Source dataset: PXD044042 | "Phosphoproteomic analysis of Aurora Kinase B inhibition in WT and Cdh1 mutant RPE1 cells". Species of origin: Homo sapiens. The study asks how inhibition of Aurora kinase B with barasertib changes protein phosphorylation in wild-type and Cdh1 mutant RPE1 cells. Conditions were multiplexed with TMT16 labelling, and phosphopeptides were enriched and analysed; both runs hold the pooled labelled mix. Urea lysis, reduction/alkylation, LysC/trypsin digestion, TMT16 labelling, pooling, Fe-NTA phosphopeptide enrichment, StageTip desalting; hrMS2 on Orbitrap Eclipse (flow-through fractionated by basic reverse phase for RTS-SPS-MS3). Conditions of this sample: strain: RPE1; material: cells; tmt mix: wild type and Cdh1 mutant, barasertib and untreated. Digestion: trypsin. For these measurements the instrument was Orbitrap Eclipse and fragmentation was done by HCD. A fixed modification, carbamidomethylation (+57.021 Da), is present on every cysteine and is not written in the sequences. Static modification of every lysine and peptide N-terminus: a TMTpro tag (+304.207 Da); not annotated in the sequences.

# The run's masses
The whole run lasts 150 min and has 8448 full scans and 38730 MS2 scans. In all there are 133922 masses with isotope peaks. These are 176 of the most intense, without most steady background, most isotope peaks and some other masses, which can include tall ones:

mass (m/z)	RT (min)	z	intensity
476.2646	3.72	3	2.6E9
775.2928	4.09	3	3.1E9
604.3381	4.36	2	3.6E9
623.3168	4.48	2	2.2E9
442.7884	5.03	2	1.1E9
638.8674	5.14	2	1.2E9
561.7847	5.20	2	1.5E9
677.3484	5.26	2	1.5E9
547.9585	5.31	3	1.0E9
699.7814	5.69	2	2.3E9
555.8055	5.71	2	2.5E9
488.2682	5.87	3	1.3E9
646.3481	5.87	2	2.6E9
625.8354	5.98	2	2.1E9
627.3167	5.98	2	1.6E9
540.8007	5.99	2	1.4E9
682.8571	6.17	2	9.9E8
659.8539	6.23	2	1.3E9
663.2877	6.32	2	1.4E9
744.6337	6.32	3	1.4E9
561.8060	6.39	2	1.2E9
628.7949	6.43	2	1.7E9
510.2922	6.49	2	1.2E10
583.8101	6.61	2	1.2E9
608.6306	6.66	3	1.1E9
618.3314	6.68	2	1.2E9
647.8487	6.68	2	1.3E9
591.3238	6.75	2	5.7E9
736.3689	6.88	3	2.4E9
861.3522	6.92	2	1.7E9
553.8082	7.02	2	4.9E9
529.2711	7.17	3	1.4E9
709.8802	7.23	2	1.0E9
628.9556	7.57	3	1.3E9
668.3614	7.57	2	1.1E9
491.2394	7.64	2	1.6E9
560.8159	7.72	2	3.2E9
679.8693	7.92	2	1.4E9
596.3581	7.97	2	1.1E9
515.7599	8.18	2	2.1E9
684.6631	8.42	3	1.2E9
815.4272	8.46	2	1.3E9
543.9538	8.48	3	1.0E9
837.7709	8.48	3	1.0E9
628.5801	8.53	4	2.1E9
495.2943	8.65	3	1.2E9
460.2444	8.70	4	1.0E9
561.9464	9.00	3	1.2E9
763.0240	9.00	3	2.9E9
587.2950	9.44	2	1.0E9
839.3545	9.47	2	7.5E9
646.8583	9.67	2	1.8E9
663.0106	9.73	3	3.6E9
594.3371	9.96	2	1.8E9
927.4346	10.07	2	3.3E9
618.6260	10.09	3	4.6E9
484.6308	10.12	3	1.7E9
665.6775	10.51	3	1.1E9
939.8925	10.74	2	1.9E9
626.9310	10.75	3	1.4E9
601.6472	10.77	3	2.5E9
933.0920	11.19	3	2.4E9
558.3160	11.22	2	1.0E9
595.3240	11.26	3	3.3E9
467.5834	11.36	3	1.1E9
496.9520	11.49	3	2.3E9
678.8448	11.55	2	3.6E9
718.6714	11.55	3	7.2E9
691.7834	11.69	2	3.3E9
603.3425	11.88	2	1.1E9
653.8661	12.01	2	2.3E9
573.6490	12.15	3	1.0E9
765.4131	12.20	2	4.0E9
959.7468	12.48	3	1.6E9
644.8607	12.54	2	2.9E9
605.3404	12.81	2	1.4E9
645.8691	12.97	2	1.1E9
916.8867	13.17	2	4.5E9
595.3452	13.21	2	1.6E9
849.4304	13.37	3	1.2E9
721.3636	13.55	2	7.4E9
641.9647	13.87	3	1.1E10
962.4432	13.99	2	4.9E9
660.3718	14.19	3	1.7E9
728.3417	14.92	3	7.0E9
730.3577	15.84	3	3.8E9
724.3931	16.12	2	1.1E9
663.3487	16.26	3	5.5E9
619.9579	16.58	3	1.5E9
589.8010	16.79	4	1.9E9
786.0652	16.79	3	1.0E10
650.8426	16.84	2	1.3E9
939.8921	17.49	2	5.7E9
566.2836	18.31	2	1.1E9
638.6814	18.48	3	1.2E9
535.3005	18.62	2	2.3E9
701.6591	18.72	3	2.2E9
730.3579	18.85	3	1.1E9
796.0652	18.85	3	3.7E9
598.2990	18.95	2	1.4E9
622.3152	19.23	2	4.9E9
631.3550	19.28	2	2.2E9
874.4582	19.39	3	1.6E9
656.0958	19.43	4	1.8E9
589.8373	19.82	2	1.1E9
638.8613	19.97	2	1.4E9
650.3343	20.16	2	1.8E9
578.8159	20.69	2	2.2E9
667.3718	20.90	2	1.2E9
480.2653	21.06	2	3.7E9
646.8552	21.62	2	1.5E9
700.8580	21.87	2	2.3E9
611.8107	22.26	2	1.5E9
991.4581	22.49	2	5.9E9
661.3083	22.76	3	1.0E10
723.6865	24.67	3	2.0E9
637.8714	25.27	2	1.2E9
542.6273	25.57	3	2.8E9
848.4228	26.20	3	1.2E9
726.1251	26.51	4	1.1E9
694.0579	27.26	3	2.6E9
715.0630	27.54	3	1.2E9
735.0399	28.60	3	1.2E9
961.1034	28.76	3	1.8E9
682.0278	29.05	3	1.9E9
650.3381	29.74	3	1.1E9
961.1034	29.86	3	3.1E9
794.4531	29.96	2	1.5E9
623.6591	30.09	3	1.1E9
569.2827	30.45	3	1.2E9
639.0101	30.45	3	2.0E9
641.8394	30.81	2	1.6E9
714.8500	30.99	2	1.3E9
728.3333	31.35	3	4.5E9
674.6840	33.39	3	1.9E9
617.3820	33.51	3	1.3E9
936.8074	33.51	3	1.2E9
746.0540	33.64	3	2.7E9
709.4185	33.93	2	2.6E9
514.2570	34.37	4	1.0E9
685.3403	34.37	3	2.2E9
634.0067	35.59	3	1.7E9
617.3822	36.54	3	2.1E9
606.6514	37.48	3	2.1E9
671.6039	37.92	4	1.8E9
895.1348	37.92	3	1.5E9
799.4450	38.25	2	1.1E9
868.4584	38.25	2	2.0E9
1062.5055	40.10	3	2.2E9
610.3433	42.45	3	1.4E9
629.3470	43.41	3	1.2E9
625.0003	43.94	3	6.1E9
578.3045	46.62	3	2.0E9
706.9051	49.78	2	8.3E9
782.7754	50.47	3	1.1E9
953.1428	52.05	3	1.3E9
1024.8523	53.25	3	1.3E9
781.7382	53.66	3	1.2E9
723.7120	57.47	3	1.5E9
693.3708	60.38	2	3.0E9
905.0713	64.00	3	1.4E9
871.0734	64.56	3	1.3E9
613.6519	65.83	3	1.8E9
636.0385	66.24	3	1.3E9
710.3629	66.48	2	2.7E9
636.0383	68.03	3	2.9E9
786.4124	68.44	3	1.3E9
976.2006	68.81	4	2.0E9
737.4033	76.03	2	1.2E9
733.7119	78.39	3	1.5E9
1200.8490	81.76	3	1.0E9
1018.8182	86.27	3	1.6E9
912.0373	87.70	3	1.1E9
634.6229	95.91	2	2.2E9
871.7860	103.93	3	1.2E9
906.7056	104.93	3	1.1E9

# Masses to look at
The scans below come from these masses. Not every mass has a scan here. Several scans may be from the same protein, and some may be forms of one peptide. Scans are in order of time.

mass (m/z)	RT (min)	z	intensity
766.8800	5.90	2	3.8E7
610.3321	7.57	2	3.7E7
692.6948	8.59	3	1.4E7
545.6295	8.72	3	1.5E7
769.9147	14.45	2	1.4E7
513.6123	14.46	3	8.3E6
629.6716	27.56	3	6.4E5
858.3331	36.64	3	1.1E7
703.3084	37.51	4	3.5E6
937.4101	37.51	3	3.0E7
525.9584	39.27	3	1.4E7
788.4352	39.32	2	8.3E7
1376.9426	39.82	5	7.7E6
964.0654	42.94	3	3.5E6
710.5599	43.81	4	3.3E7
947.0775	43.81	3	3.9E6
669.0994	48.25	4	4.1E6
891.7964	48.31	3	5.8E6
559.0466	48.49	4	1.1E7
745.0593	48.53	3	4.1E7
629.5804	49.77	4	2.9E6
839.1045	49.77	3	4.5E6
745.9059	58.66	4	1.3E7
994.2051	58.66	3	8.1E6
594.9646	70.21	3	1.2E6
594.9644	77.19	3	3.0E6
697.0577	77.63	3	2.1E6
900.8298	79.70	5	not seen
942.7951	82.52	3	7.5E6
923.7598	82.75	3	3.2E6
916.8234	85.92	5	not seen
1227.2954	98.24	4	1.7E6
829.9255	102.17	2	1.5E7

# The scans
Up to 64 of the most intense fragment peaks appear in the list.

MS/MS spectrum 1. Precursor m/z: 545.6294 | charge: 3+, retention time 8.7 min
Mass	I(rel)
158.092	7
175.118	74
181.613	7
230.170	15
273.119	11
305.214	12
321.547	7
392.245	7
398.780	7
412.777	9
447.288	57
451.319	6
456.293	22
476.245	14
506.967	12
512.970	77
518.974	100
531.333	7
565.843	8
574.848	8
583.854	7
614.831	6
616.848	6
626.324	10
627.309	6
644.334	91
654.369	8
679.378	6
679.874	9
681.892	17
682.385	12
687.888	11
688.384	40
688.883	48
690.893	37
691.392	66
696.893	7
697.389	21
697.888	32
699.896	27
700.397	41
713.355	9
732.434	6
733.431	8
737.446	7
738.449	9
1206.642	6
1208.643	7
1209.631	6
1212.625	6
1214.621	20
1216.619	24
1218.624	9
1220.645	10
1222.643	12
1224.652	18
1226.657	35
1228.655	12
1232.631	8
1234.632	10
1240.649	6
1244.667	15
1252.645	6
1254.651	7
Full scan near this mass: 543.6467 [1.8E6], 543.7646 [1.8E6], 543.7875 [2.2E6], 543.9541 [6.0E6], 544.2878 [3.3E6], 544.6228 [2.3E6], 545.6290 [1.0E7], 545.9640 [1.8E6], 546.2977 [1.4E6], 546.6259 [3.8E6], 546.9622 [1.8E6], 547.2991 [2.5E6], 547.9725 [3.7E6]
Matches:
1. SKS(+79.97)PASVDR	secure, 99%
Fragment annotation: y6 at 644.334; precursor-H3PO4^3+ at 512.970; y1 at 175.118; b3-H3PO4^2+ at 447.288; b8-H3PO4^2+ at 681.892; y4 at 476.245; tag ion at 305.214; b6-H2O at 1228.655; y2-NH3 at 273.119; y6-H2O at 626.324; y7-H3PO4 at 713.355; b2^2+ at 412.777; b6-H3PO4^2+ at 574.848; b5-H3PO4^2+ at 531.333; b1 at 392.245; y1-NH3 at 158.092; b6-H2O^2+ at 614.831; y6-NH3 at 627.309

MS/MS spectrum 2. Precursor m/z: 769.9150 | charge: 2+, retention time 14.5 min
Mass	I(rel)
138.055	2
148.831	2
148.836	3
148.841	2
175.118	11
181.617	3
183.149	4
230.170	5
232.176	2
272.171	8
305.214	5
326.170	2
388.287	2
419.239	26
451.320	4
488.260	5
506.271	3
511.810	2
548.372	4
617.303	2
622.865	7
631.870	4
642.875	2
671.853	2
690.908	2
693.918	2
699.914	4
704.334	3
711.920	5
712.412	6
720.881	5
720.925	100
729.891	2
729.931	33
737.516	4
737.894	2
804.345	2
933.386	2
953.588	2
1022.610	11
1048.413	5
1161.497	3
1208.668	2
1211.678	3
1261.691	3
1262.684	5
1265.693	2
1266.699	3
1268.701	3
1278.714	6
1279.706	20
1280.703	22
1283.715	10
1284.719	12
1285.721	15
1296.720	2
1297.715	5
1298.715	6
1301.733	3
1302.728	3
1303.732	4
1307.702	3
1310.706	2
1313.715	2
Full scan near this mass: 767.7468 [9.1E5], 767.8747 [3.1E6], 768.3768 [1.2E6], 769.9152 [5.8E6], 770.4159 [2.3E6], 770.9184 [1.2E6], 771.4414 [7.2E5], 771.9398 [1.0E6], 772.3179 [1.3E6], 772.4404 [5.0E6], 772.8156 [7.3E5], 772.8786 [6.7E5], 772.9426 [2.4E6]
Matches:
1. KSES(+79.97)PFR	secure, 99%
Fragment annotation: precursor-H3PO4^2+ at 720.925; y3 at 419.239; y1 at 175.118; b4-H3PO4 at 1022.610; y4-H3PO4 at 488.260; tag ion at 305.214; b1 at 737.516; y6-H3PO4 at 704.334; b3 at 953.588; y5-H3PO4 at 617.303; b4-H3PO4^2+ at 511.810

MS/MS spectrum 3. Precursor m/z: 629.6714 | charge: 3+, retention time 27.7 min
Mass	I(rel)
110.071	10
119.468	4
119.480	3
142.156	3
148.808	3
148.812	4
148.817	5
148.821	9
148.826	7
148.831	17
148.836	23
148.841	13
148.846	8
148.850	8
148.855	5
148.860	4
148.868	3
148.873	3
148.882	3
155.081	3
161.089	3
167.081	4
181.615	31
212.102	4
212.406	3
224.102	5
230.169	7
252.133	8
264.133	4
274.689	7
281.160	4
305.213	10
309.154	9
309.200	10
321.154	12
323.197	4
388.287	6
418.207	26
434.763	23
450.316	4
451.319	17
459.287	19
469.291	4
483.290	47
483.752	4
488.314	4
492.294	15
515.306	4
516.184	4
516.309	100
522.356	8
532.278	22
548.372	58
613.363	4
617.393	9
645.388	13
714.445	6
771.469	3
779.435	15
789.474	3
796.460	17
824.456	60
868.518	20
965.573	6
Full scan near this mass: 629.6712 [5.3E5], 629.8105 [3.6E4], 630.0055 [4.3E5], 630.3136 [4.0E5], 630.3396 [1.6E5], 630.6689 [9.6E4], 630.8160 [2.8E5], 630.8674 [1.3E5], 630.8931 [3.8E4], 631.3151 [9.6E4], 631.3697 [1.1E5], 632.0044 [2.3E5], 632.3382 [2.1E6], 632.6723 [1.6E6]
Matches:
1. PGGPPNPPGPS(+79.97)PK	secure, 99%
Fragment annotation: b3 at 516.309; b6 at 824.456; y2 at 548.372; y7-H3PO4^2+ at 483.290; y6-H3PO4^2+ at 434.763; y7^2+ at 532.278; y6-H3PO4 at 868.518; b2 at 459.287; y1 at 451.319; a6 at 796.460; y3-H3PO4^2+ at 309.200; tag ion at 305.213; internal-PPN at 309.154; y3-H3PO4 at 617.393; internal-GPP at 252.133; y2^2+ at 274.689; y4-H3PO4 at 714.445; y7-H3PO4 at 965.573; y6^2+ at 483.752; b4 at 613.363; a3 at 488.314; internal-PN at 212.102; internal-PPGPS(+79.97) at 516.184; internal-GP at 155.081; y5-H3PO4 at 771.469

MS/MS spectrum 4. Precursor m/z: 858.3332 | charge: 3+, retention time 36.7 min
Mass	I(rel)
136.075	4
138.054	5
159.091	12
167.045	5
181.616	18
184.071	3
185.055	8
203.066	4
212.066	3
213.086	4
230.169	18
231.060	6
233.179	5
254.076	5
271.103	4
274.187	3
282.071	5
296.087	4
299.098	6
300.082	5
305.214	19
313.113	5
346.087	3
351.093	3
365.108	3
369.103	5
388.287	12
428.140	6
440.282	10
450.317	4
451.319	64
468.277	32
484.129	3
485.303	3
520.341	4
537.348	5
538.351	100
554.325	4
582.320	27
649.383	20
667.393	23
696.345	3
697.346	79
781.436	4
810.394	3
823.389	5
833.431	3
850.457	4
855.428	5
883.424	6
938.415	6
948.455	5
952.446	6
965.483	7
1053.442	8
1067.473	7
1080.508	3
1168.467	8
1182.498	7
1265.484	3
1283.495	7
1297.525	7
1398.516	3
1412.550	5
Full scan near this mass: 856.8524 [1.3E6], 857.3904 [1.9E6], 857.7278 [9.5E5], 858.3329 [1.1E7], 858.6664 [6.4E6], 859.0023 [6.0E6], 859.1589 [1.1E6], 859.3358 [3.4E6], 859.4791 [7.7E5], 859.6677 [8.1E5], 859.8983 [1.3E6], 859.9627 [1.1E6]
Matches:
1. YNDWS(+79.97)DDDDDS(+79.97)NESK	secure, 99%
Fragment annotation: y2 at 538.351; b3 at 697.346; y1 at 451.319; b1 at 468.277; b2 at 582.320; y3 at 667.393; y3-H2O at 649.383; tag ion at 305.214; Imm-W at 159.091; a1 at 440.282; y6-H3PO4 at 965.483; b7-H3PO4 at 1182.498; b8-H3PO4 at 1297.525; b6-H3PO4 at 1067.473; b5-H3PO4 at 952.446; internal-DD at 231.060; b4 at 883.424; b9-H3PO4 at 1412.550; a4 at 855.428; y2-H2O at 520.341; a2 at 554.325; y5-H3PO4 at 850.457; Imm-Y at 136.075; internal-DD-CO at 203.066; y4 at 781.436; y7-H3PO4 at 1080.508; internal-DDD at 346.087

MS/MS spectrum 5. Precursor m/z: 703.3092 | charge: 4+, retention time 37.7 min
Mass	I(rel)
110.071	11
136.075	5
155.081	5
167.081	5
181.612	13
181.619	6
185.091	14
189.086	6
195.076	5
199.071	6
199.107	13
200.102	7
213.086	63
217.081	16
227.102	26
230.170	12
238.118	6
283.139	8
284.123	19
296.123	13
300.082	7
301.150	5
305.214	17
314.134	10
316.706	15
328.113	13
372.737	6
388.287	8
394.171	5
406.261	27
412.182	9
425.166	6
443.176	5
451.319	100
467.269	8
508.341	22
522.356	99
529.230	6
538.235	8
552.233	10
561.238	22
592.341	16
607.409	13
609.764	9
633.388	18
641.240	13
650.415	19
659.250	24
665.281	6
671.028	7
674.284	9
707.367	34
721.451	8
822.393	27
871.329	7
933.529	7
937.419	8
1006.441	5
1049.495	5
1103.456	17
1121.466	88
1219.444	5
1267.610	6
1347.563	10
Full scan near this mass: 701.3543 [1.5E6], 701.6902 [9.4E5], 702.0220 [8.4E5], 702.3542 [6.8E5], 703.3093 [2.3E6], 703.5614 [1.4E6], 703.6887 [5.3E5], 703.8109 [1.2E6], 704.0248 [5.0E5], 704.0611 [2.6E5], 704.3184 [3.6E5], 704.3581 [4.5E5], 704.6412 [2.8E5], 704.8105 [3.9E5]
Matches:
1. TWDDDS(+79.97)DPESETDPDAQAK	secure, 99%
Fragment annotation: y1 at 451.319; y2 at 522.356; b7-H3PO4 at 1121.466; internal-DP at 213.086; b3 at 707.367; b4 at 822.393; b1 at 406.261; internal-PE at 227.102; internal-PESETD at 659.250; y3 at 650.415; internal-PDA at 284.123; y3-NH3 at 633.388; tag ion at 305.214; internal-ES at 217.081; b2 at 592.341; internal-DP-CO at 185.091; internal-PES-H2O at 296.123; internal-DPD at 328.113; internal-PE-CO at 199.107; internal-PES at 314.134; b9-H3PO4 at 1347.563; internal-PDAQ at 412.182; y6^2+ at 467.269; b5 at 937.419; y4 at 721.451; y6 at 933.529; internal-AQ at 200.102; internal-ES-CO at 189.086; internal-ES-H2O at 199.071; internal-PESE at 443.176; b7 at 1219.444; b6-H3PO4 at 1006.441

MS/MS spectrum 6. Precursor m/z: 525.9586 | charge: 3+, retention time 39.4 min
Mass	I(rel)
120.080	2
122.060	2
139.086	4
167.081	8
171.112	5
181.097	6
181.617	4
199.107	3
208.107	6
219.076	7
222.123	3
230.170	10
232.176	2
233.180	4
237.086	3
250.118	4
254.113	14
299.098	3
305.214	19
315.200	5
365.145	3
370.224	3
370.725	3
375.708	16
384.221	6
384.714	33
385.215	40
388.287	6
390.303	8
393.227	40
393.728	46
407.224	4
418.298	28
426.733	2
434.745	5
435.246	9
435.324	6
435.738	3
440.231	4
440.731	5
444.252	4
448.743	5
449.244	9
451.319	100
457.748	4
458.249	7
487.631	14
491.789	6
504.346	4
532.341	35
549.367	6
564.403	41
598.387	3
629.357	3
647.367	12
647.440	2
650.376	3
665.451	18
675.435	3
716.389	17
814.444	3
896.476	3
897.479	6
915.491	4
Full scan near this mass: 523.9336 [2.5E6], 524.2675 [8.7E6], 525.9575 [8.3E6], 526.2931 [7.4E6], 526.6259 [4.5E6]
Matches:
1. LNDS(+79.97)PTLK	secure, 99%
Fragment annotation: y1 at 451.319; y2 at 564.403; b2 at 532.341; b1 at 418.298; tag ion at 305.214; y3 at 665.451; b4-H3PO4 at 716.389; b3 at 647.367; a1 at 390.303; a2 at 504.346; b3-H2O at 629.357; y3-H2O at 647.440

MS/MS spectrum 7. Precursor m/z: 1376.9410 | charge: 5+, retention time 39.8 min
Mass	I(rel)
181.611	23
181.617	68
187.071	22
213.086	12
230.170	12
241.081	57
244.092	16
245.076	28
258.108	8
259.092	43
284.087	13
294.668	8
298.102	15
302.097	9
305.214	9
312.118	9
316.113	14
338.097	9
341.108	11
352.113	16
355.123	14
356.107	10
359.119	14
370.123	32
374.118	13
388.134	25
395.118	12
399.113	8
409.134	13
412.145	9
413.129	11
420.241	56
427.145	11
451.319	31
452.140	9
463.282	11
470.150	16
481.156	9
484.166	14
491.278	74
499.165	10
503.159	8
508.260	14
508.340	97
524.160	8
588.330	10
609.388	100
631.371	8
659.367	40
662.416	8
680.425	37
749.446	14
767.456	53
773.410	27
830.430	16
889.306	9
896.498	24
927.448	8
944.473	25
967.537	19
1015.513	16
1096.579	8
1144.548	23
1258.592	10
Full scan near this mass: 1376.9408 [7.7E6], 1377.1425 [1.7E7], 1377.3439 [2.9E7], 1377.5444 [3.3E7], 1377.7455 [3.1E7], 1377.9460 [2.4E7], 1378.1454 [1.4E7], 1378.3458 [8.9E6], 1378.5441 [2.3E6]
Matches: unassigned

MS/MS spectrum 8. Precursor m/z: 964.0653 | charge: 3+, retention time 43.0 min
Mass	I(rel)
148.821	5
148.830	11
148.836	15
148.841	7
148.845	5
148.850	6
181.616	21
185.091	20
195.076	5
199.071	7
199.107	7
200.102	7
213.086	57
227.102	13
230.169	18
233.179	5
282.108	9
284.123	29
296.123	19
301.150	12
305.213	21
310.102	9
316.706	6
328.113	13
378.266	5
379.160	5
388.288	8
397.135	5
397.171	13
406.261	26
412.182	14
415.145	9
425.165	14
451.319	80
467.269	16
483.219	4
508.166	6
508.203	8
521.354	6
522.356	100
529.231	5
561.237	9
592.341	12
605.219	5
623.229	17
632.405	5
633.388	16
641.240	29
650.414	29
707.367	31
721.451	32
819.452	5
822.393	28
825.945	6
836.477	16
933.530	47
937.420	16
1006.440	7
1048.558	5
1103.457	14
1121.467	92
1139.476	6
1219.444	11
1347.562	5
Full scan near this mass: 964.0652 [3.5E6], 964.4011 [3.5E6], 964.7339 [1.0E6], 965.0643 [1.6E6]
Compared with scan 5, the neutral mass is about 79.97 Da heavier. Shared peaks include scan 5's b5, b7, y1, y2, y3, y4, y6 and y6^2+.
Matches:
1. TWDDDS(+79.97)DPES(+79.97)ETDPDAQAK	favoured, 75%
2. TWDDDS(+79.97)DPESET(+79.97)DPDAQAK	outside chance, 25%
These differ only in where the modification sits.
Fragment annotation for the leading candidate: y2 at 522.356; b7-H3PO4 at 1121.467; y1 at 451.319; internal-DP at 213.086; y6 at 933.530; y4 at 721.451; b3 at 707.367; y3 at 650.414; internal-PDA at 284.123; b4 at 822.393; b1 at 406.261; tag ion at 305.213; internal-DP-CO at 185.091; y5 at 836.477; b5 at 937.420; y3-NH3 at 633.388; y6^2+ at 467.269; internal-PDAQ at 412.182; internal-PE at 227.102; internal-DPD at 328.113; b2 at 592.341; b7 at 1219.444; internal-PE-CO at 199.107; internal-AQ at 200.102; b6-H3PO4 at 1006.440; y7 at 1048.558; b9-H3PO4 at 1347.562; a1 at 378.266; y3-H2O at 632.405; y5-NH3 at 819.452; internal-PDAQA at 483.219

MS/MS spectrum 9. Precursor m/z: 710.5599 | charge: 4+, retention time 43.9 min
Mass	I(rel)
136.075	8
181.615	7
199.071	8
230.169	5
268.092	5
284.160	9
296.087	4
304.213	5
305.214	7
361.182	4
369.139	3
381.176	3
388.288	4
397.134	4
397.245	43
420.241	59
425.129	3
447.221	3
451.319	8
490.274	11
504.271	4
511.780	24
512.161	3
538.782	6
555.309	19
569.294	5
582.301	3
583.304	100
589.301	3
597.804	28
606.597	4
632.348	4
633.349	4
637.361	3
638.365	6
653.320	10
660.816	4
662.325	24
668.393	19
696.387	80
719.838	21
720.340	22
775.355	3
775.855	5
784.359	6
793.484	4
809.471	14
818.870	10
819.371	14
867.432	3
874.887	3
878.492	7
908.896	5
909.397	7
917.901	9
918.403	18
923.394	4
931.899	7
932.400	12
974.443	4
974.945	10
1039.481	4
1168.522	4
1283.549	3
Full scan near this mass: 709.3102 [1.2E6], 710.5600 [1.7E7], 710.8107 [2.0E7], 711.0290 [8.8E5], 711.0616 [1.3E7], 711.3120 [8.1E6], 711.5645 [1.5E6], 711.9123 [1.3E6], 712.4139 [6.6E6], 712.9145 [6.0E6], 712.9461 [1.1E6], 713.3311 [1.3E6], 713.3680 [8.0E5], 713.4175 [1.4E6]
Matches:
1. DYLLS(+79.97)ES(+79.97)EDEGDNDGERK	secure, 99%
Fragment annotation: b2 at 583.304; b3 at 696.387; b1 at 420.241; y4^2+ at 397.245; y8^2+ at 597.804; y9^2+ at 662.325; y6^2+ at 511.780; y10^2+ 13C at 720.340; y10^2+ at 719.838; a3 at 668.393; a2 at 555.309; y12-H3PO4^2+ 13C at 819.371; b4 at 809.471; y12-H3PO4^2+ at 818.870; y9-H2O^2+ at 653.320; Imm-Y at 136.075; y1 at 451.319; b5-H3PO4 at 878.492; tag ion at 305.214; y11^2+ at 784.359; y11-H2O^2+ 13C at 775.855; y7^2+ at 569.294; y2^2+ at 304.213; y4 at 793.484; y11-H2O^2+ at 775.355

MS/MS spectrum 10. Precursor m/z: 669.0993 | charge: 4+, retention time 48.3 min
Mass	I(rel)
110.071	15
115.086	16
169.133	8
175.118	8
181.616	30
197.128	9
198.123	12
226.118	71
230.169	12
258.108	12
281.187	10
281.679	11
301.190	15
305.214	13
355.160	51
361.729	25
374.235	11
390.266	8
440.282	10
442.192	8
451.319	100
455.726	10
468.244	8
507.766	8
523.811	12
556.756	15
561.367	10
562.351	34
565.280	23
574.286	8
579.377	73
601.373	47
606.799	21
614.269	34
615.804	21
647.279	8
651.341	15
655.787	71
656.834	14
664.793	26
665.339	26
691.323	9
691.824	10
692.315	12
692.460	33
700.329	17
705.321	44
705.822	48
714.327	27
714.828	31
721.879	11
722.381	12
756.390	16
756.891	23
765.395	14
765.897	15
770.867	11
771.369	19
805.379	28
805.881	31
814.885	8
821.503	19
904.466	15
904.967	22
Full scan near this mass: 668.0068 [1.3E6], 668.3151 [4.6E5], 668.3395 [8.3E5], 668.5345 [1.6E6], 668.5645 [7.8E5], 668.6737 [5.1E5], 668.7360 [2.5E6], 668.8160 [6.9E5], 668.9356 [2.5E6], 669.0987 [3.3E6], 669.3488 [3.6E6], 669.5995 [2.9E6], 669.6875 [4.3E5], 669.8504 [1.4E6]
Matches:
1. RAS(+79.97)PNSDDTVLSPQELQK	secure, 99%
Fragment annotation: y1 at 451.319; y2 at 579.377; b9-H2O^2+ at 655.787; internal-PQ at 226.118; internal-PQE at 355.160; b10-H2O^2+ 13C at 705.822; b3-H3PO4 at 601.373; b10-H2O^2+ at 705.321; b8^2+ at 614.269; y2-NH3 at 562.351; y3 at 692.460; b12-H2O^2+ 13C at 805.881; b10^2+ 13C at 714.828; b12-H2O^2+ at 805.379; b10^2+ at 714.327; b9^2+ at 664.793; b10-H3PO4^2+ at 665.339; b8-H3PO4^2+ at 565.280; b9-H3PO4^2+ at 615.804; y4 at 821.503; b11^2+ 13C at 771.369; b12-H3PO4^2+ 13C at 765.897; b7^2+ at 556.756; b3-H3PO4^2+ at 301.190; b12-H3PO4^2+ at 765.395; tag ion at 305.214; internal-QE at 258.108; internal-PQ-CO at 198.123; y6^2+ at 523.811; b11-H3PO4^2+ 13C at 722.381; b11^2+ at 770.867; y2-NH3^2+ at 281.679; b11-H3PO4^2+ at 721.879; b5^2+ at 455.726; y2-H2O at 561.367; b7-H3PO4^2+ at 507.766; internal-PQEL at 468.244; internal-SPQE at 442.192

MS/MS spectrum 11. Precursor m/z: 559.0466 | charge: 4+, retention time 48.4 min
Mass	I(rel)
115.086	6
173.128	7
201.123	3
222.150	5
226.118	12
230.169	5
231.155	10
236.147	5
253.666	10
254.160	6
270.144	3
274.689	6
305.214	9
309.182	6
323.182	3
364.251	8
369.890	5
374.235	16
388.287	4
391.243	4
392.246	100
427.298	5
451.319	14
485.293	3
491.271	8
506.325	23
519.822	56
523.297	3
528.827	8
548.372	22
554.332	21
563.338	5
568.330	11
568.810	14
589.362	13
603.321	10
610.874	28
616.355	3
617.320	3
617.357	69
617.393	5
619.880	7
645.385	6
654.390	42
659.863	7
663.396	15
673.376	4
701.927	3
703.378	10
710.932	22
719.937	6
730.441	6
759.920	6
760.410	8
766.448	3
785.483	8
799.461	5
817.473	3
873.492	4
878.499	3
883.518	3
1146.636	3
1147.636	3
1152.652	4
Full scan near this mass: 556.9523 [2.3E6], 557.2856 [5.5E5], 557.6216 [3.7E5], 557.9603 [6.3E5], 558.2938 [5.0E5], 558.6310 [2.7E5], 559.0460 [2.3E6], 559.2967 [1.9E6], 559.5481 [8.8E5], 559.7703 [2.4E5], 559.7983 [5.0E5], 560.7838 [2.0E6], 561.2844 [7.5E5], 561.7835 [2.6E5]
Matches:
1. SPQLSLS(+79.97)PRPAS(+79.97)PK	secure, 98%
Fragment annotation: b1 at 392.246; b3 at 617.357; y7-H3PO4^2+ at 519.822; y2 at 548.372; y7^2+ at 568.810; y1 at 451.319; a3 at 589.362; internal-PQ at 226.118; y8-H3PO4^2+ at 603.321; y10-H3PO4^2+ at 703.378; tag ion at 305.214; y5-H3PO4 at 785.483; a1 at 364.251; y9-H3PO4^2+ at 659.863; internal-LS-CO at 173.128; y2^2+ at 274.689; internal-PR at 254.160; b4 at 730.441; y11-H3PO4^2+ at 759.920; y3-H3PO4 at 617.393; b5-H2O at 799.461; internal-LS at 201.123; b5 at 817.473

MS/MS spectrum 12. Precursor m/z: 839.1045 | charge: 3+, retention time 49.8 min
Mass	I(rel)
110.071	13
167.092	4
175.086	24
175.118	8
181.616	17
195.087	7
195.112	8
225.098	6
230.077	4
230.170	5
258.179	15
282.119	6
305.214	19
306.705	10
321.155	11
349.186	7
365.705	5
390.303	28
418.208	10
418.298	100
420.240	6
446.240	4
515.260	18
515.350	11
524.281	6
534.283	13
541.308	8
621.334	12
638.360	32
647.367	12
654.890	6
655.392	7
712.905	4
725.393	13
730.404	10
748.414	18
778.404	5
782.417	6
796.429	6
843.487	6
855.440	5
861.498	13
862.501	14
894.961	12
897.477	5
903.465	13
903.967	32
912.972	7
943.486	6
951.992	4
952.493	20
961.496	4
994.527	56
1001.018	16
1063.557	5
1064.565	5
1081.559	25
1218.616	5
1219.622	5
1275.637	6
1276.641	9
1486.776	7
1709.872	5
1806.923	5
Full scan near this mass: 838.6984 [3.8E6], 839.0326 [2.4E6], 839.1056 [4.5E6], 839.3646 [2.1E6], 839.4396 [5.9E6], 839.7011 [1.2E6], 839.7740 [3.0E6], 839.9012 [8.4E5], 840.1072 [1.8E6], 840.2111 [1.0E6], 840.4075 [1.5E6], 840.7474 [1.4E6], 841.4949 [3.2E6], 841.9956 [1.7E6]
Matches:
1. LPPPPGS(+79.97)PLGHSPTASPPPTAR	secure, 99%
Fragment annotation: b1 at 418.298; y10 at 994.527; y6 at 638.360; a1 at 390.303; y11 at 1081.559; tag ion at 305.214; y7 at 725.393; Imm-H at 110.071; y19-H3PO4^2+ at 903.465; y6-NH3 at 621.334; b2 at 515.350; y13 13C at 1276.641; internal-PP at 195.112; y1 at 175.118; y5 at 541.308; internal-PPPG at 349.186; internal-GH at 195.087; internal-GHS at 282.119; y13 at 1275.637; internal-HS at 225.098; y5-NH3 at 524.281; y8 at 796.429; y12 13C at 1219.622; y12 at 1218.616; y9 at 897.477; y11-H2O 13C at 1064.565; y11-H2O at 1063.557; y20-H3PO4^2+ at 951.992; internal-GH-CO at 167.092; internal-PPPPG at 446.240

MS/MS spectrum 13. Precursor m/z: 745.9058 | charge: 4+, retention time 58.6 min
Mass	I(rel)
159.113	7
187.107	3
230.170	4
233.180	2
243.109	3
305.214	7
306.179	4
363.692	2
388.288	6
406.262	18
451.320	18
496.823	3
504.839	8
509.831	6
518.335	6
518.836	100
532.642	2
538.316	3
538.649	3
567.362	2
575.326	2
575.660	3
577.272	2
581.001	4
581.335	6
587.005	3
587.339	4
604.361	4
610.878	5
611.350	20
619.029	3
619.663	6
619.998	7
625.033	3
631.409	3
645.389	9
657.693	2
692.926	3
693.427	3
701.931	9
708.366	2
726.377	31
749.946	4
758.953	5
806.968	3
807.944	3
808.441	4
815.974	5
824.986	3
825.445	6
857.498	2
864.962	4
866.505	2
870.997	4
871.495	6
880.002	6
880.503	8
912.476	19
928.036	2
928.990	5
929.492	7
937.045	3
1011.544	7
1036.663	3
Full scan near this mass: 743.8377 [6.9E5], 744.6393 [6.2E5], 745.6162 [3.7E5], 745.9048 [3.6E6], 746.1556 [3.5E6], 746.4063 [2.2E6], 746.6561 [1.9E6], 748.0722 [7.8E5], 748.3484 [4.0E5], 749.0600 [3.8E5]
Matches:
1. TPTKPSS(+79.97)LNNQLVSVDCK	probable, 85%
2. TPTKPS(+79.97)SLNNQLVSVDCK	outside chance, 15%
These differ only in where the modification sits.
Fragment annotation for the leading candidate: b4^2+ at 518.836; y3 at 726.377; y2 at 611.350; y5 at 912.476; y1 at 451.320; b1 at 406.262; b8-H3PO4^2+ at 701.931; b7-H3PO4^2+ at 645.389; b11-H3PO4^2+ 13C at 880.503; tag ion at 305.214; internal-VS-CO at 159.113; y6 at 1011.544; b11^2+ 13C at 929.492; b4-H2O^2+ at 509.831; b11-H3PO4^2+ at 880.002; y4 at 825.445; b9-H3PO4^2+ at 758.953; b10-H3PO4^2+ at 815.974; b11^2+ at 928.990; b6^2+ at 610.878; y2^2+ at 306.179; b10^2+ at 864.962; b3 at 604.361; b9^2+ 13C at 808.441; internal-VS at 187.107; b9^2+ at 807.944; internal-PTK at 631.409; internal-NQ at 243.109; b4 at 1036.663; b5^2+ at 567.362; y3^2+ at 363.692; y3-H2O at 708.366

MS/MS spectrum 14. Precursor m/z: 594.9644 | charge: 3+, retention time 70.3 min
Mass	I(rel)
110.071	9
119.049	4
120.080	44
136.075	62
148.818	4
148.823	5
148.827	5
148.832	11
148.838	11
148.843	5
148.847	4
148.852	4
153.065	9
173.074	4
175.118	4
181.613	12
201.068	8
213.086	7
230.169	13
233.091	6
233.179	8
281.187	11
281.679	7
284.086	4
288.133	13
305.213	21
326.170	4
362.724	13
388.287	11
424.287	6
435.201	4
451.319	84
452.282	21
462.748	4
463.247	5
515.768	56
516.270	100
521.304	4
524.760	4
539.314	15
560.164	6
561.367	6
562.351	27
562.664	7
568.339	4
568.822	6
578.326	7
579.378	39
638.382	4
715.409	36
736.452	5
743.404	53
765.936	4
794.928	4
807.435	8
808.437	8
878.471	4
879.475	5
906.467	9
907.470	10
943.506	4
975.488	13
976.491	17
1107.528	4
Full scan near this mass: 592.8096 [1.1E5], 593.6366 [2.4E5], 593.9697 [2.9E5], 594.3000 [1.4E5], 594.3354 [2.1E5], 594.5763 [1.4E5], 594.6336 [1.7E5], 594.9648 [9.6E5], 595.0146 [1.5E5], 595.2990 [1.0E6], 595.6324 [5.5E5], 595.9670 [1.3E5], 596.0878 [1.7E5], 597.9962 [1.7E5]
Matches:
1. FSGFYS(+79.97)MQK	secure, 99%
Fragment annotation: y1 at 451.319; Imm-Y at 136.075; b4 at 743.404; Imm-F at 120.080; y2 at 579.378; a4 at 715.409; y2-NH3 at 562.351; b1 at 452.282; tag ion at 305.213; b2 at 539.314; b6-H3PO4 at 975.488; b5 13C at 907.470; b5 at 906.467; b3-H2O at 578.326; y2-NH3^2+ at 281.679; y2-H2O at 561.367; a1 at 424.287; b2-H2O at 521.304; a5 at 878.471; a3 at 568.339

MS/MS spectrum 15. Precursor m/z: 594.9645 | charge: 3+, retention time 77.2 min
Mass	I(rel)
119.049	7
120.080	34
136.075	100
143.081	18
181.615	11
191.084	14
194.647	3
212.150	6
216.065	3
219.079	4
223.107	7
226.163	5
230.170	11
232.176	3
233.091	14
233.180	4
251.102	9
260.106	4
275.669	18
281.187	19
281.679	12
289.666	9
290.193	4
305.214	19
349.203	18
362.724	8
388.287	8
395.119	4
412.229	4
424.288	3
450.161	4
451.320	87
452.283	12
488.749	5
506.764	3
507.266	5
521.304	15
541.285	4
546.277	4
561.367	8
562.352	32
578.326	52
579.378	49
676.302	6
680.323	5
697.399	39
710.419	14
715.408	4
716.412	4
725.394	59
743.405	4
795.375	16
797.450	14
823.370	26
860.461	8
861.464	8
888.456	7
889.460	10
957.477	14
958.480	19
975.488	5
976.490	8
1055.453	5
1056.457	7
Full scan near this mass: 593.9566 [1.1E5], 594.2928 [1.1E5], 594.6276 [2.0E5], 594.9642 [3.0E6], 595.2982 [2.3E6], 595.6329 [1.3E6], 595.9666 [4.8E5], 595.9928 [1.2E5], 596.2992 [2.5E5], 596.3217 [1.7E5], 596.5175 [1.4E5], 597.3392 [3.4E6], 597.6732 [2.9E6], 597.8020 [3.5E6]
The same precursor as scan 14, but 7 min later. A modification may sit on another residue here, which would move the fragments between the two sites. The peaks in common include scan 14's b1, y1 and y2.
Matches:
1. FS(+79.97)GFYSMQK	secure, 99%
Fragment annotation: Imm-Y at 136.075; y1 at 451.320; b4-H3PO4 at 725.394; b3-H3PO4 at 578.326; y2 at 579.378; Imm-F at 120.080; y2-NH3 at 562.352; b4 at 823.370; tag ion at 305.214; a4 at 795.375; b2-H3PO4 at 521.304; internal-YS-H2O at 233.091; y4 at 797.450; internal-SM-CO at 191.084; y3 at 710.419; y2-NH3^2+ at 281.679; b1 at 452.283; internal-YS at 251.102; y2-H2O at 561.367; internal-YS-CO at 223.107; b6-H2O 13C at 1056.457; b5-H3PO4 at 888.456; b3 at 676.302; b6-H2O at 1055.453; b6-H3PO4 at 975.488; y1^2+ at 226.163; y2^2+ at 290.193; internal-MQ at 260.106; internal-SM at 219.079; a1 at 424.288

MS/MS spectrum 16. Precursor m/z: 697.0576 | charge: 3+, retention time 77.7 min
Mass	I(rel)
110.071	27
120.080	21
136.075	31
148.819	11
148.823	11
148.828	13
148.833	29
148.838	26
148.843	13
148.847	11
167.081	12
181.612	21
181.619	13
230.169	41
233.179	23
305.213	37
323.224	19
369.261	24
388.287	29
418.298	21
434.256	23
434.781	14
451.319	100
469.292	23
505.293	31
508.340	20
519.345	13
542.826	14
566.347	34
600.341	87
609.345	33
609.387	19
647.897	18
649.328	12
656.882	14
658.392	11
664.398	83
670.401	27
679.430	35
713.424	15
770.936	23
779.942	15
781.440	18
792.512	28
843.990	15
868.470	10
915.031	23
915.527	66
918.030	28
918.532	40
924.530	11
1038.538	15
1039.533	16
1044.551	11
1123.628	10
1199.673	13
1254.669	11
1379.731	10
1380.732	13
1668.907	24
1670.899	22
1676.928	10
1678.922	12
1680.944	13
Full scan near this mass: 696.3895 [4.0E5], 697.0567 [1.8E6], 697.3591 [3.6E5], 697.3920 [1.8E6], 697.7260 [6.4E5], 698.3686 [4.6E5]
Matches:
1. KMS(+79.97)FDIIDK	secure, 99%
Fragment annotation: y1 at 451.319; b5-H3PO4^2+ at 600.341; precursor-H3PO4^3+ at 664.398; tag ion at 305.213; y3 at 679.430; y2 at 566.347; y4 at 792.512; b1^2+ at 369.261; b8-H3PO4^2+ at 770.936; b3-H3PO4^2+ at 469.292; Imm-F at 120.080; b7-H3PO4^2+ at 713.424; b4-H3PO4^2+ at 542.826; b6-H3PO4^2+ at 656.882; b2^2+ at 434.781; b5-H3PO4 at 1199.673; b5^2+ at 649.328; y8-H3PO4 at 1254.669; y7-H3PO4 at 1123.628

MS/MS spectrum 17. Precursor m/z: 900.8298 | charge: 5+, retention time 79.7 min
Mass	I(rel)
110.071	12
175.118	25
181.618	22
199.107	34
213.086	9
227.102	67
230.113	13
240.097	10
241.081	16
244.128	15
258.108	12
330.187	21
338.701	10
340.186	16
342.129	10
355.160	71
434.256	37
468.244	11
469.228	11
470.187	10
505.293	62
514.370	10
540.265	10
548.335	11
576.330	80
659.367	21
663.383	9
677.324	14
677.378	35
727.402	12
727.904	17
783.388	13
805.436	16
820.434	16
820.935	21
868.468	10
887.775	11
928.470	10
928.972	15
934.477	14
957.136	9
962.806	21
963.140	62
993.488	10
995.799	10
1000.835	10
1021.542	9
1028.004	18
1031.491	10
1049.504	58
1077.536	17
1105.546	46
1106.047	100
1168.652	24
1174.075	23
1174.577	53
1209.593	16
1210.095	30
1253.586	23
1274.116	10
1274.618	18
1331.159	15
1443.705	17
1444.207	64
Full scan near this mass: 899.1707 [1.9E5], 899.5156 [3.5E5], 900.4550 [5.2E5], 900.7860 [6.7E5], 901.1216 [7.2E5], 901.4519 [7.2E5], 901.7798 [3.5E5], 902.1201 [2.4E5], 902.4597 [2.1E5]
Matches:
1. EAATQEDPEQLPELEAHGVS(+79.97)ESEGEERPVAEEEILLR	favoured, 75%
2. EAATQEDPEQLPELEAHGVSES(+79.97)EGEERPVAEEEILLR	outside chance, 10%
These differ only in where the modification sits.
Fragment annotation for the leading candidate: y20-H3PO4^2+ 13C at 1106.047; b3 at 576.330; internal-PEQ at 355.160; b2 at 505.293; b7 at 1049.504; y21-H3PO4^2+ 13C at 1174.577; y20-H3PO4^2+ at 1105.546; b1 at 434.256; b4 at 677.378; b20-H3PO4^2+ 13C at 1210.095; y1 at 175.118; y10 at 1168.652; y21-H3PO4^2+ at 1174.075; b4-H2O at 659.367; y14^2+ 13C at 820.935; b21-H3PO4^2+ 13C at 1274.618; y12^2+ 13C at 727.904; y26-H3PO4^2+ at 1443.705; b20-H3PO4^2+ at 1209.593; b5 at 805.436; y14^2+ at 820.434; internal-LPE at 340.186; internal-AAT at 244.128; y16^2+ 13C at 928.972; b6 at 934.477; internal-PELEAH at 677.324; y12^2+ at 727.402; Imm-H at 110.071; internal-PELE at 469.228; internal-PEQL at 468.244; a3 at 548.335; b21-H3PO4^2+ at 1274.116; y4 at 514.370; internal-EDP at 342.129; internal-PELEA at 540.265; y16^2+ at 928.470; internal-QEDP at 470.187; b7-H2O at 1031.491

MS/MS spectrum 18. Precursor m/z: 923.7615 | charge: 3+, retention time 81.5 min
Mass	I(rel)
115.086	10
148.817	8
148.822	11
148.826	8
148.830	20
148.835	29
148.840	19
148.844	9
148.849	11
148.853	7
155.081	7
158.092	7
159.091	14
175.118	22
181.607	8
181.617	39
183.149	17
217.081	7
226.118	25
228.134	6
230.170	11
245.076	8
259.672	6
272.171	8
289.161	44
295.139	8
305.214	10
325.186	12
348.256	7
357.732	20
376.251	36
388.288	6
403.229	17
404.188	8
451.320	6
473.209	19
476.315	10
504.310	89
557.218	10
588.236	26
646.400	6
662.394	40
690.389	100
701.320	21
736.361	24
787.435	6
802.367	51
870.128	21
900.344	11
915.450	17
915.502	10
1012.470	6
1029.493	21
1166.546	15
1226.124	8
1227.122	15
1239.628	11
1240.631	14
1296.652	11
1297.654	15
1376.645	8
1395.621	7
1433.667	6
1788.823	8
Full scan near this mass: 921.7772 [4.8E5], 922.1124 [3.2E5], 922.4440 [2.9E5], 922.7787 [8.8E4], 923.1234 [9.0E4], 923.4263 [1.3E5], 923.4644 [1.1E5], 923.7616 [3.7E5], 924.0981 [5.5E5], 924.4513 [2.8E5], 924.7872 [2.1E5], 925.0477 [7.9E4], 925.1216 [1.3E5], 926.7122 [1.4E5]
Matches:
1. AQWPQSEDEGPLNLTLDS(+79.97)DGGR	secure, 99%
Fragment annotation: b3 at 690.389; b2 at 504.310; y8-H3PO4 at 802.367; y3 at 289.161; a3 at 662.394; b1 at 376.251; y6-H3PO4 at 588.236; internal-PQ at 226.118; y1 at 175.118; y10-H3PO4 at 1029.493; y7-H3PO4 at 701.320; y5-H3PO4 at 473.209; y9-H3PO4 at 915.450; y13-H3PO4 13C at 1297.654; y12-H3PO4 13C at 1240.631; Imm-W at 159.091; internal-PLN at 325.186; y13-H3PO4 at 1296.652; y12-H3PO4 at 1239.628; y8 at 900.344; a2 at 476.315; b5 at 915.502; internal-PQSED at 557.218; tag ion at 305.214; internal-ED at 245.076; y4 at 404.188; internal-GP at 155.081; internal-SE at 217.081; y1-NH3 at 158.092; a1 at 348.256; b4 at 787.435; internal-LN at 228.134

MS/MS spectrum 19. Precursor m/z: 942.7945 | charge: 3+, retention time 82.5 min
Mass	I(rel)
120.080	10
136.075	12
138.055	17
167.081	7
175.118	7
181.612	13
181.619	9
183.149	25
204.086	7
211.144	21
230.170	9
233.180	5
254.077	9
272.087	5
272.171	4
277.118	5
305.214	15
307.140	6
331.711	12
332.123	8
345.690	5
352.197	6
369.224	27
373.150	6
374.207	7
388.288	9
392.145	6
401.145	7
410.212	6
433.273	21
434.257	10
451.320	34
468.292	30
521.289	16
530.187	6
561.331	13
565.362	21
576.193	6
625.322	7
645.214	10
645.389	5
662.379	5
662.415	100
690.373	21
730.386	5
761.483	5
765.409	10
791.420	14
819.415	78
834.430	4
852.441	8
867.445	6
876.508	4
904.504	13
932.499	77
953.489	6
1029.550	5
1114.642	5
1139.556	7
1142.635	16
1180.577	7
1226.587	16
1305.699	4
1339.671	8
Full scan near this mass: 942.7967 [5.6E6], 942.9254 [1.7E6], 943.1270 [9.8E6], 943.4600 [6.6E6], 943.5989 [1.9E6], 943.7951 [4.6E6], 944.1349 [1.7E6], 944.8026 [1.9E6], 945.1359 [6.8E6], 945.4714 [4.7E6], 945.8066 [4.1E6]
Matches:
1. QQEELPIYSS(+79.97)DFEDVPNK	uncertain, 55%
2. QQEELPIYS(+79.97)SDFEDVPNK	uncertain, 40%
These differ only in where the modification sits.
Fragment annotation for the leading candidate: y3 at 662.415; b4 at 819.415; b5 at 932.499; y1 at 451.320; internal-LP-CO at 183.149; internal-LP at 211.144; b3 at 690.373; y2 at 565.362; b1 at 433.273; b7 at 1142.635; tag ion at 305.214; a4 at 791.420; b2 at 561.331; a5 at 904.504; Imm-Y at 136.075; y3^2+ at 331.711; Imm-F at 120.080; internal-PIY at 374.207; y8-H2O^2+ at 625.322; internal-DFE at 392.145; y4 at 761.483; b6 at 1029.550; internal-FE at 277.118; a3 at 662.379; a7 at 1114.642; y3-NH3 at 645.389; b8 at 1305.699; y5 at 876.508

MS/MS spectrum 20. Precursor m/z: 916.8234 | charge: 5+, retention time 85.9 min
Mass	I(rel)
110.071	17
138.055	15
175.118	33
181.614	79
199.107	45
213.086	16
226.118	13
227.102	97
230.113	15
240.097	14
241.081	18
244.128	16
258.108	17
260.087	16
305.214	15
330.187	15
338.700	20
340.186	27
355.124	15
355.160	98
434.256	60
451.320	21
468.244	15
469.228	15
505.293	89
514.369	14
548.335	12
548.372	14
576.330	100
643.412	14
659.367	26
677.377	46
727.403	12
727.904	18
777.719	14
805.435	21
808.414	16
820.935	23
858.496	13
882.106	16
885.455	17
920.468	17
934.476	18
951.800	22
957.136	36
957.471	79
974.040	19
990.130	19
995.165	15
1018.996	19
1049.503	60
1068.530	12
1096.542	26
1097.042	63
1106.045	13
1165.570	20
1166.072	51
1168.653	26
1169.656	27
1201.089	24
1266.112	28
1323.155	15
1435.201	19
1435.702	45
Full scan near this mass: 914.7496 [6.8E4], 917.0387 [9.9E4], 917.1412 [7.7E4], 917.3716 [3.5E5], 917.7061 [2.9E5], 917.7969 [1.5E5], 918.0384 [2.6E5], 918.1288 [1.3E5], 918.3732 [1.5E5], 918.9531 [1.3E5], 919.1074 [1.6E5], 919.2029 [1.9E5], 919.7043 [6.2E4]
Matches:
1. EAATQEDPEQLPELEAHGVS(+79.97)ES(+79.97)EGEERPVAEEEILLR	probable, 90%
Fragment annotation: b3 at 576.330; internal-PEQ at 355.160; b2 at 505.293; b1 at 434.256; b7 at 1049.503; b19-H2O^2+ at 1166.072; b4 at 677.377; y1 at 175.118; y10 13C at 1169.656; internal-LPE at 340.186; b4-H2O at 659.367; y10 at 1168.653; b5 at 805.435; b6 at 934.476; y12^2+ 13C at 727.904; Imm-H at 110.071; internal-AAT at 244.128; tag ion at 305.214; internal-PEQL at 468.244; internal-PELE at 469.228; y4 at 514.369; y5 at 643.412; internal-AAT-H2O at 226.118; a3 at 548.335; y12^2+ at 727.403

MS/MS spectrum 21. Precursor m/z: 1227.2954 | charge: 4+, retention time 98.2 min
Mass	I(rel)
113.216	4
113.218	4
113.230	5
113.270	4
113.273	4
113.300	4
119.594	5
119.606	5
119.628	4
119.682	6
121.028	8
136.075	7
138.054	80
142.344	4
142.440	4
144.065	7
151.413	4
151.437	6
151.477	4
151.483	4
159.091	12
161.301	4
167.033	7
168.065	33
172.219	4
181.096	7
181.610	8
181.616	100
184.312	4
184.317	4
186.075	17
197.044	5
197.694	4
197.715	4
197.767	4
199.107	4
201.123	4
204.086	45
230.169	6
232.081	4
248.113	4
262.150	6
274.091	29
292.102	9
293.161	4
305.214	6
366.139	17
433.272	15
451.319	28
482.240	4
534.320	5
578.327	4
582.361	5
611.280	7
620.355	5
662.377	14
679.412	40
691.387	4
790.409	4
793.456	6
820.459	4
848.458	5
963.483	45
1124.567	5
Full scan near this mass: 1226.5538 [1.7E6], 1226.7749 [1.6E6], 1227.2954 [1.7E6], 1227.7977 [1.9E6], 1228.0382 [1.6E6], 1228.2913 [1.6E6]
Matches:
1. QTQWDPPTWES(+79.97)PGDDASLEHEAEMDLGTPTYDENPMK	outside chance, 35%
2. QTQWDPPTWESPGDDASLEHEAEMDLGT(+79.97)PTYDENPMK	outside chance, 20%
3. QTQWDPPTWESPGDDASLEHEAEMDLGTPTY(+79.97)DENPMK	outside chance, 15%
4. QTQWDPPTWESPGDDAS(+79.97)LEHEAEMDLGTPTYDENPMK	outside chance, 10%
5. something else	outside chance, 20%
These differ only in where the modification sits.
Fragment annotation for the leading candidate: b5 at 963.483; y3 at 679.412; y1 at 451.319; b1 at 433.272; b3 at 662.377; Imm-W at 159.091; Imm-Y at 136.075; internal-PPTWE at 611.280; tag ion at 305.214; y4 at 793.456; b4 at 848.458; b2 at 534.320; y2 at 582.361; a4 at 820.459; internal-PPTW at 482.240

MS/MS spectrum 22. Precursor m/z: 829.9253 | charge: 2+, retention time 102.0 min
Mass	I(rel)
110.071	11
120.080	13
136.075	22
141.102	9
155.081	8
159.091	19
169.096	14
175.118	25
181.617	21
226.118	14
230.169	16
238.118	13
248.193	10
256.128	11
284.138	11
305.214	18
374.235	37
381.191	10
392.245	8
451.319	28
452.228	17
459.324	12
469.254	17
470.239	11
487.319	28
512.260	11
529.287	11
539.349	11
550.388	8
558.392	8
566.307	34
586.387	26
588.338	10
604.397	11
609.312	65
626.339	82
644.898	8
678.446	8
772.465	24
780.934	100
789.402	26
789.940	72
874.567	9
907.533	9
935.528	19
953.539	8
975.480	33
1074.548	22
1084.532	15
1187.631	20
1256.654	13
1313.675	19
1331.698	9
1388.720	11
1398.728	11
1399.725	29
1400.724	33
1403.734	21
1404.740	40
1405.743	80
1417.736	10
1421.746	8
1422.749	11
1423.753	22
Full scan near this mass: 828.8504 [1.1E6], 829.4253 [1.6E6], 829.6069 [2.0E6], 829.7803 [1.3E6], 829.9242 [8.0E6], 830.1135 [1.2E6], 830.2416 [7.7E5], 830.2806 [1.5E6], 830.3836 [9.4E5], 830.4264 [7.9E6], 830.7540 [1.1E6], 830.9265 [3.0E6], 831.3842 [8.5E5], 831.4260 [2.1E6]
Matches:
1. S(+79.97)IVWYPPWAR	secure, 99%
Fragment annotation: precursor-H3PO4^2+ at 780.934; y5 at 626.339; y5-NH3 at 609.312; y7 at 975.480; b2-H3PO4 at 487.319; y6 at 789.402; b3-H3PO4 at 586.387; y1 at 175.118; b4-H3PO4 at 772.465; y8 at 1074.548; Imm-Y at 136.075; y9 at 1187.631; Imm-W at 159.091; b5-H3PO4 at 935.528; tag ion at 305.214; internal-PPWA at 452.228; y4-NH3 at 512.260; y4 at 529.287; internal-PPW at 381.191

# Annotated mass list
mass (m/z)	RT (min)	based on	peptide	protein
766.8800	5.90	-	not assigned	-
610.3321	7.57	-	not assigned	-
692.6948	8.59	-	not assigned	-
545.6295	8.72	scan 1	SKS(+79.97)PASVDR	SRSF5
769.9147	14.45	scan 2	KSES(+79.97)PFR	SETD2
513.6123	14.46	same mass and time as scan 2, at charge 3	KSES(+79.97)PFR	SETD2
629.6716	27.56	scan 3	PGGPPNPPGPS(+79.97)PK	WIZ
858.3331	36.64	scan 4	YNDWS(+79.97)DDDDDS(+79.97)NESK	ARMCX3
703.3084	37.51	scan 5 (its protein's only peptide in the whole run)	TWDDDS(+79.97)DPESETDPDAQAK	FBXW9 (rests on one peptide)
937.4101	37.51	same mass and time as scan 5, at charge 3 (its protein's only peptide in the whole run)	TWDDDS(+79.97)DPESETDPDAQAK	FBXW9 (rests on one peptide)
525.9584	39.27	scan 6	LNDS(+79.97)PTLK	SETD2
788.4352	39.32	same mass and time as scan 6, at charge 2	LNDS(+79.97)PTLK	SETD2
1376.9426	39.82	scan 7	not assigned	-
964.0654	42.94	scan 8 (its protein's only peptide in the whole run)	TWDDDS(+79.97)DPES(+79.97)ETDPDAQAK (site uncertain)	FBXW9 (rests on one peptide)
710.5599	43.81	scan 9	DYLLS(+79.97)ES(+79.97)EDEGDNDGERK	UTP14A
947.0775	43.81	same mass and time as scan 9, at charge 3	DYLLS(+79.97)ES(+79.97)EDEGDNDGERK	UTP14A
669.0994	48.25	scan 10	RAS(+79.97)PNSDDTVLSPQELQK	ARMCX3
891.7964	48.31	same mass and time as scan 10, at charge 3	RAS(+79.97)PNSDDTVLSPQELQK	ARMCX3
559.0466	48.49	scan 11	SPQLSLS(+79.97)PRPAS(+79.97)PK	WIZ
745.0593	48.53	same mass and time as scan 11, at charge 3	SPQLSLS(+79.97)PRPAS(+79.97)PK	WIZ
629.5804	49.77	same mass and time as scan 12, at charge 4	LPPPPGS(+79.97)PLGHSPTASPPPTAR	WIZ
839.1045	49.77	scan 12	LPPPPGS(+79.97)PLGHSPTASPPPTAR	WIZ
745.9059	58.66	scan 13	TPTKPSS(+79.97)LNNQLVSVDCK (site uncertain)	CRIM1
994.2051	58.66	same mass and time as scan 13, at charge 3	TPTKPSS(+79.97)LNNQLVSVDCK (site uncertain)	CRIM1
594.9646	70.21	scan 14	FSGFYS(+79.97)MQK	CRIM1
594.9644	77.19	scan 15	FS(+79.97)GFYSMQK	CRIM1
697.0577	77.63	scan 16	KMS(+79.97)FDIIDK	SUGP2
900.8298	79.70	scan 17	EAATQEDPEQLPELEAHGVS(+79.97)ESEGEERPVAEEEILLR (site uncertain)	UTP14A
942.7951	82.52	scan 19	QQEELPIYSS(+79.97)DFEDVPNK (site uncertain)	SETD2
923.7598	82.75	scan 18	AQWPQSEDEGPLNLTLDS(+79.97)DGGR	a variant or close relative of WIZ
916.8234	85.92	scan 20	EAATQEDPEQLPELEAHGVS(+79.97)ES(+79.97)EGEERPVAEEEILLR	UTP14A
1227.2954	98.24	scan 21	QTQWDPPTWES(+79.97)PGDDASLEHEAEMDLGTPTYDENPMK (only a guess)	SETD2, if the peptide is right
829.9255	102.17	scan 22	S(+79.97)IVWYPPWAR	ARMCX3

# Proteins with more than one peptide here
- Scans 2, 6 and 19: 3 peptides of Histone-lysine N-methyltransferase SETD2 (SETD2, Q9BYW2). These scans cover residues 621-628, 741-747 and 1198-1215 of its 2564 residues. Scan 21 may belong here too.
- Scans 3, 11, 12 and 18: 4 peptides of Protein Wiz (WIZ, O95785) or of its close relatives.
- Scans 4, 10 and 22: 3 peptides of Armadillo repeat-containing X-linked protein 3 (ARMCX3, Q9UH62). These scans cover residues 57-81 and 108-125 of its 379 residues.
- Scans 9, 17 and 20: 2 peptides of U3 small nucleolar RNA-associated protein 14 homolog A (UTP14A, Q9BVJ6). These scans cover residues 25-42 and 386-422 of its 771 residues.
- Scans 13, 14 and 15: 2 peptides of Cysteine-rich motor neuron 1 protein (CRIM1, Q9NZV1). These scans cover residues 975-992 and 1015-1023 of its 1036 residues.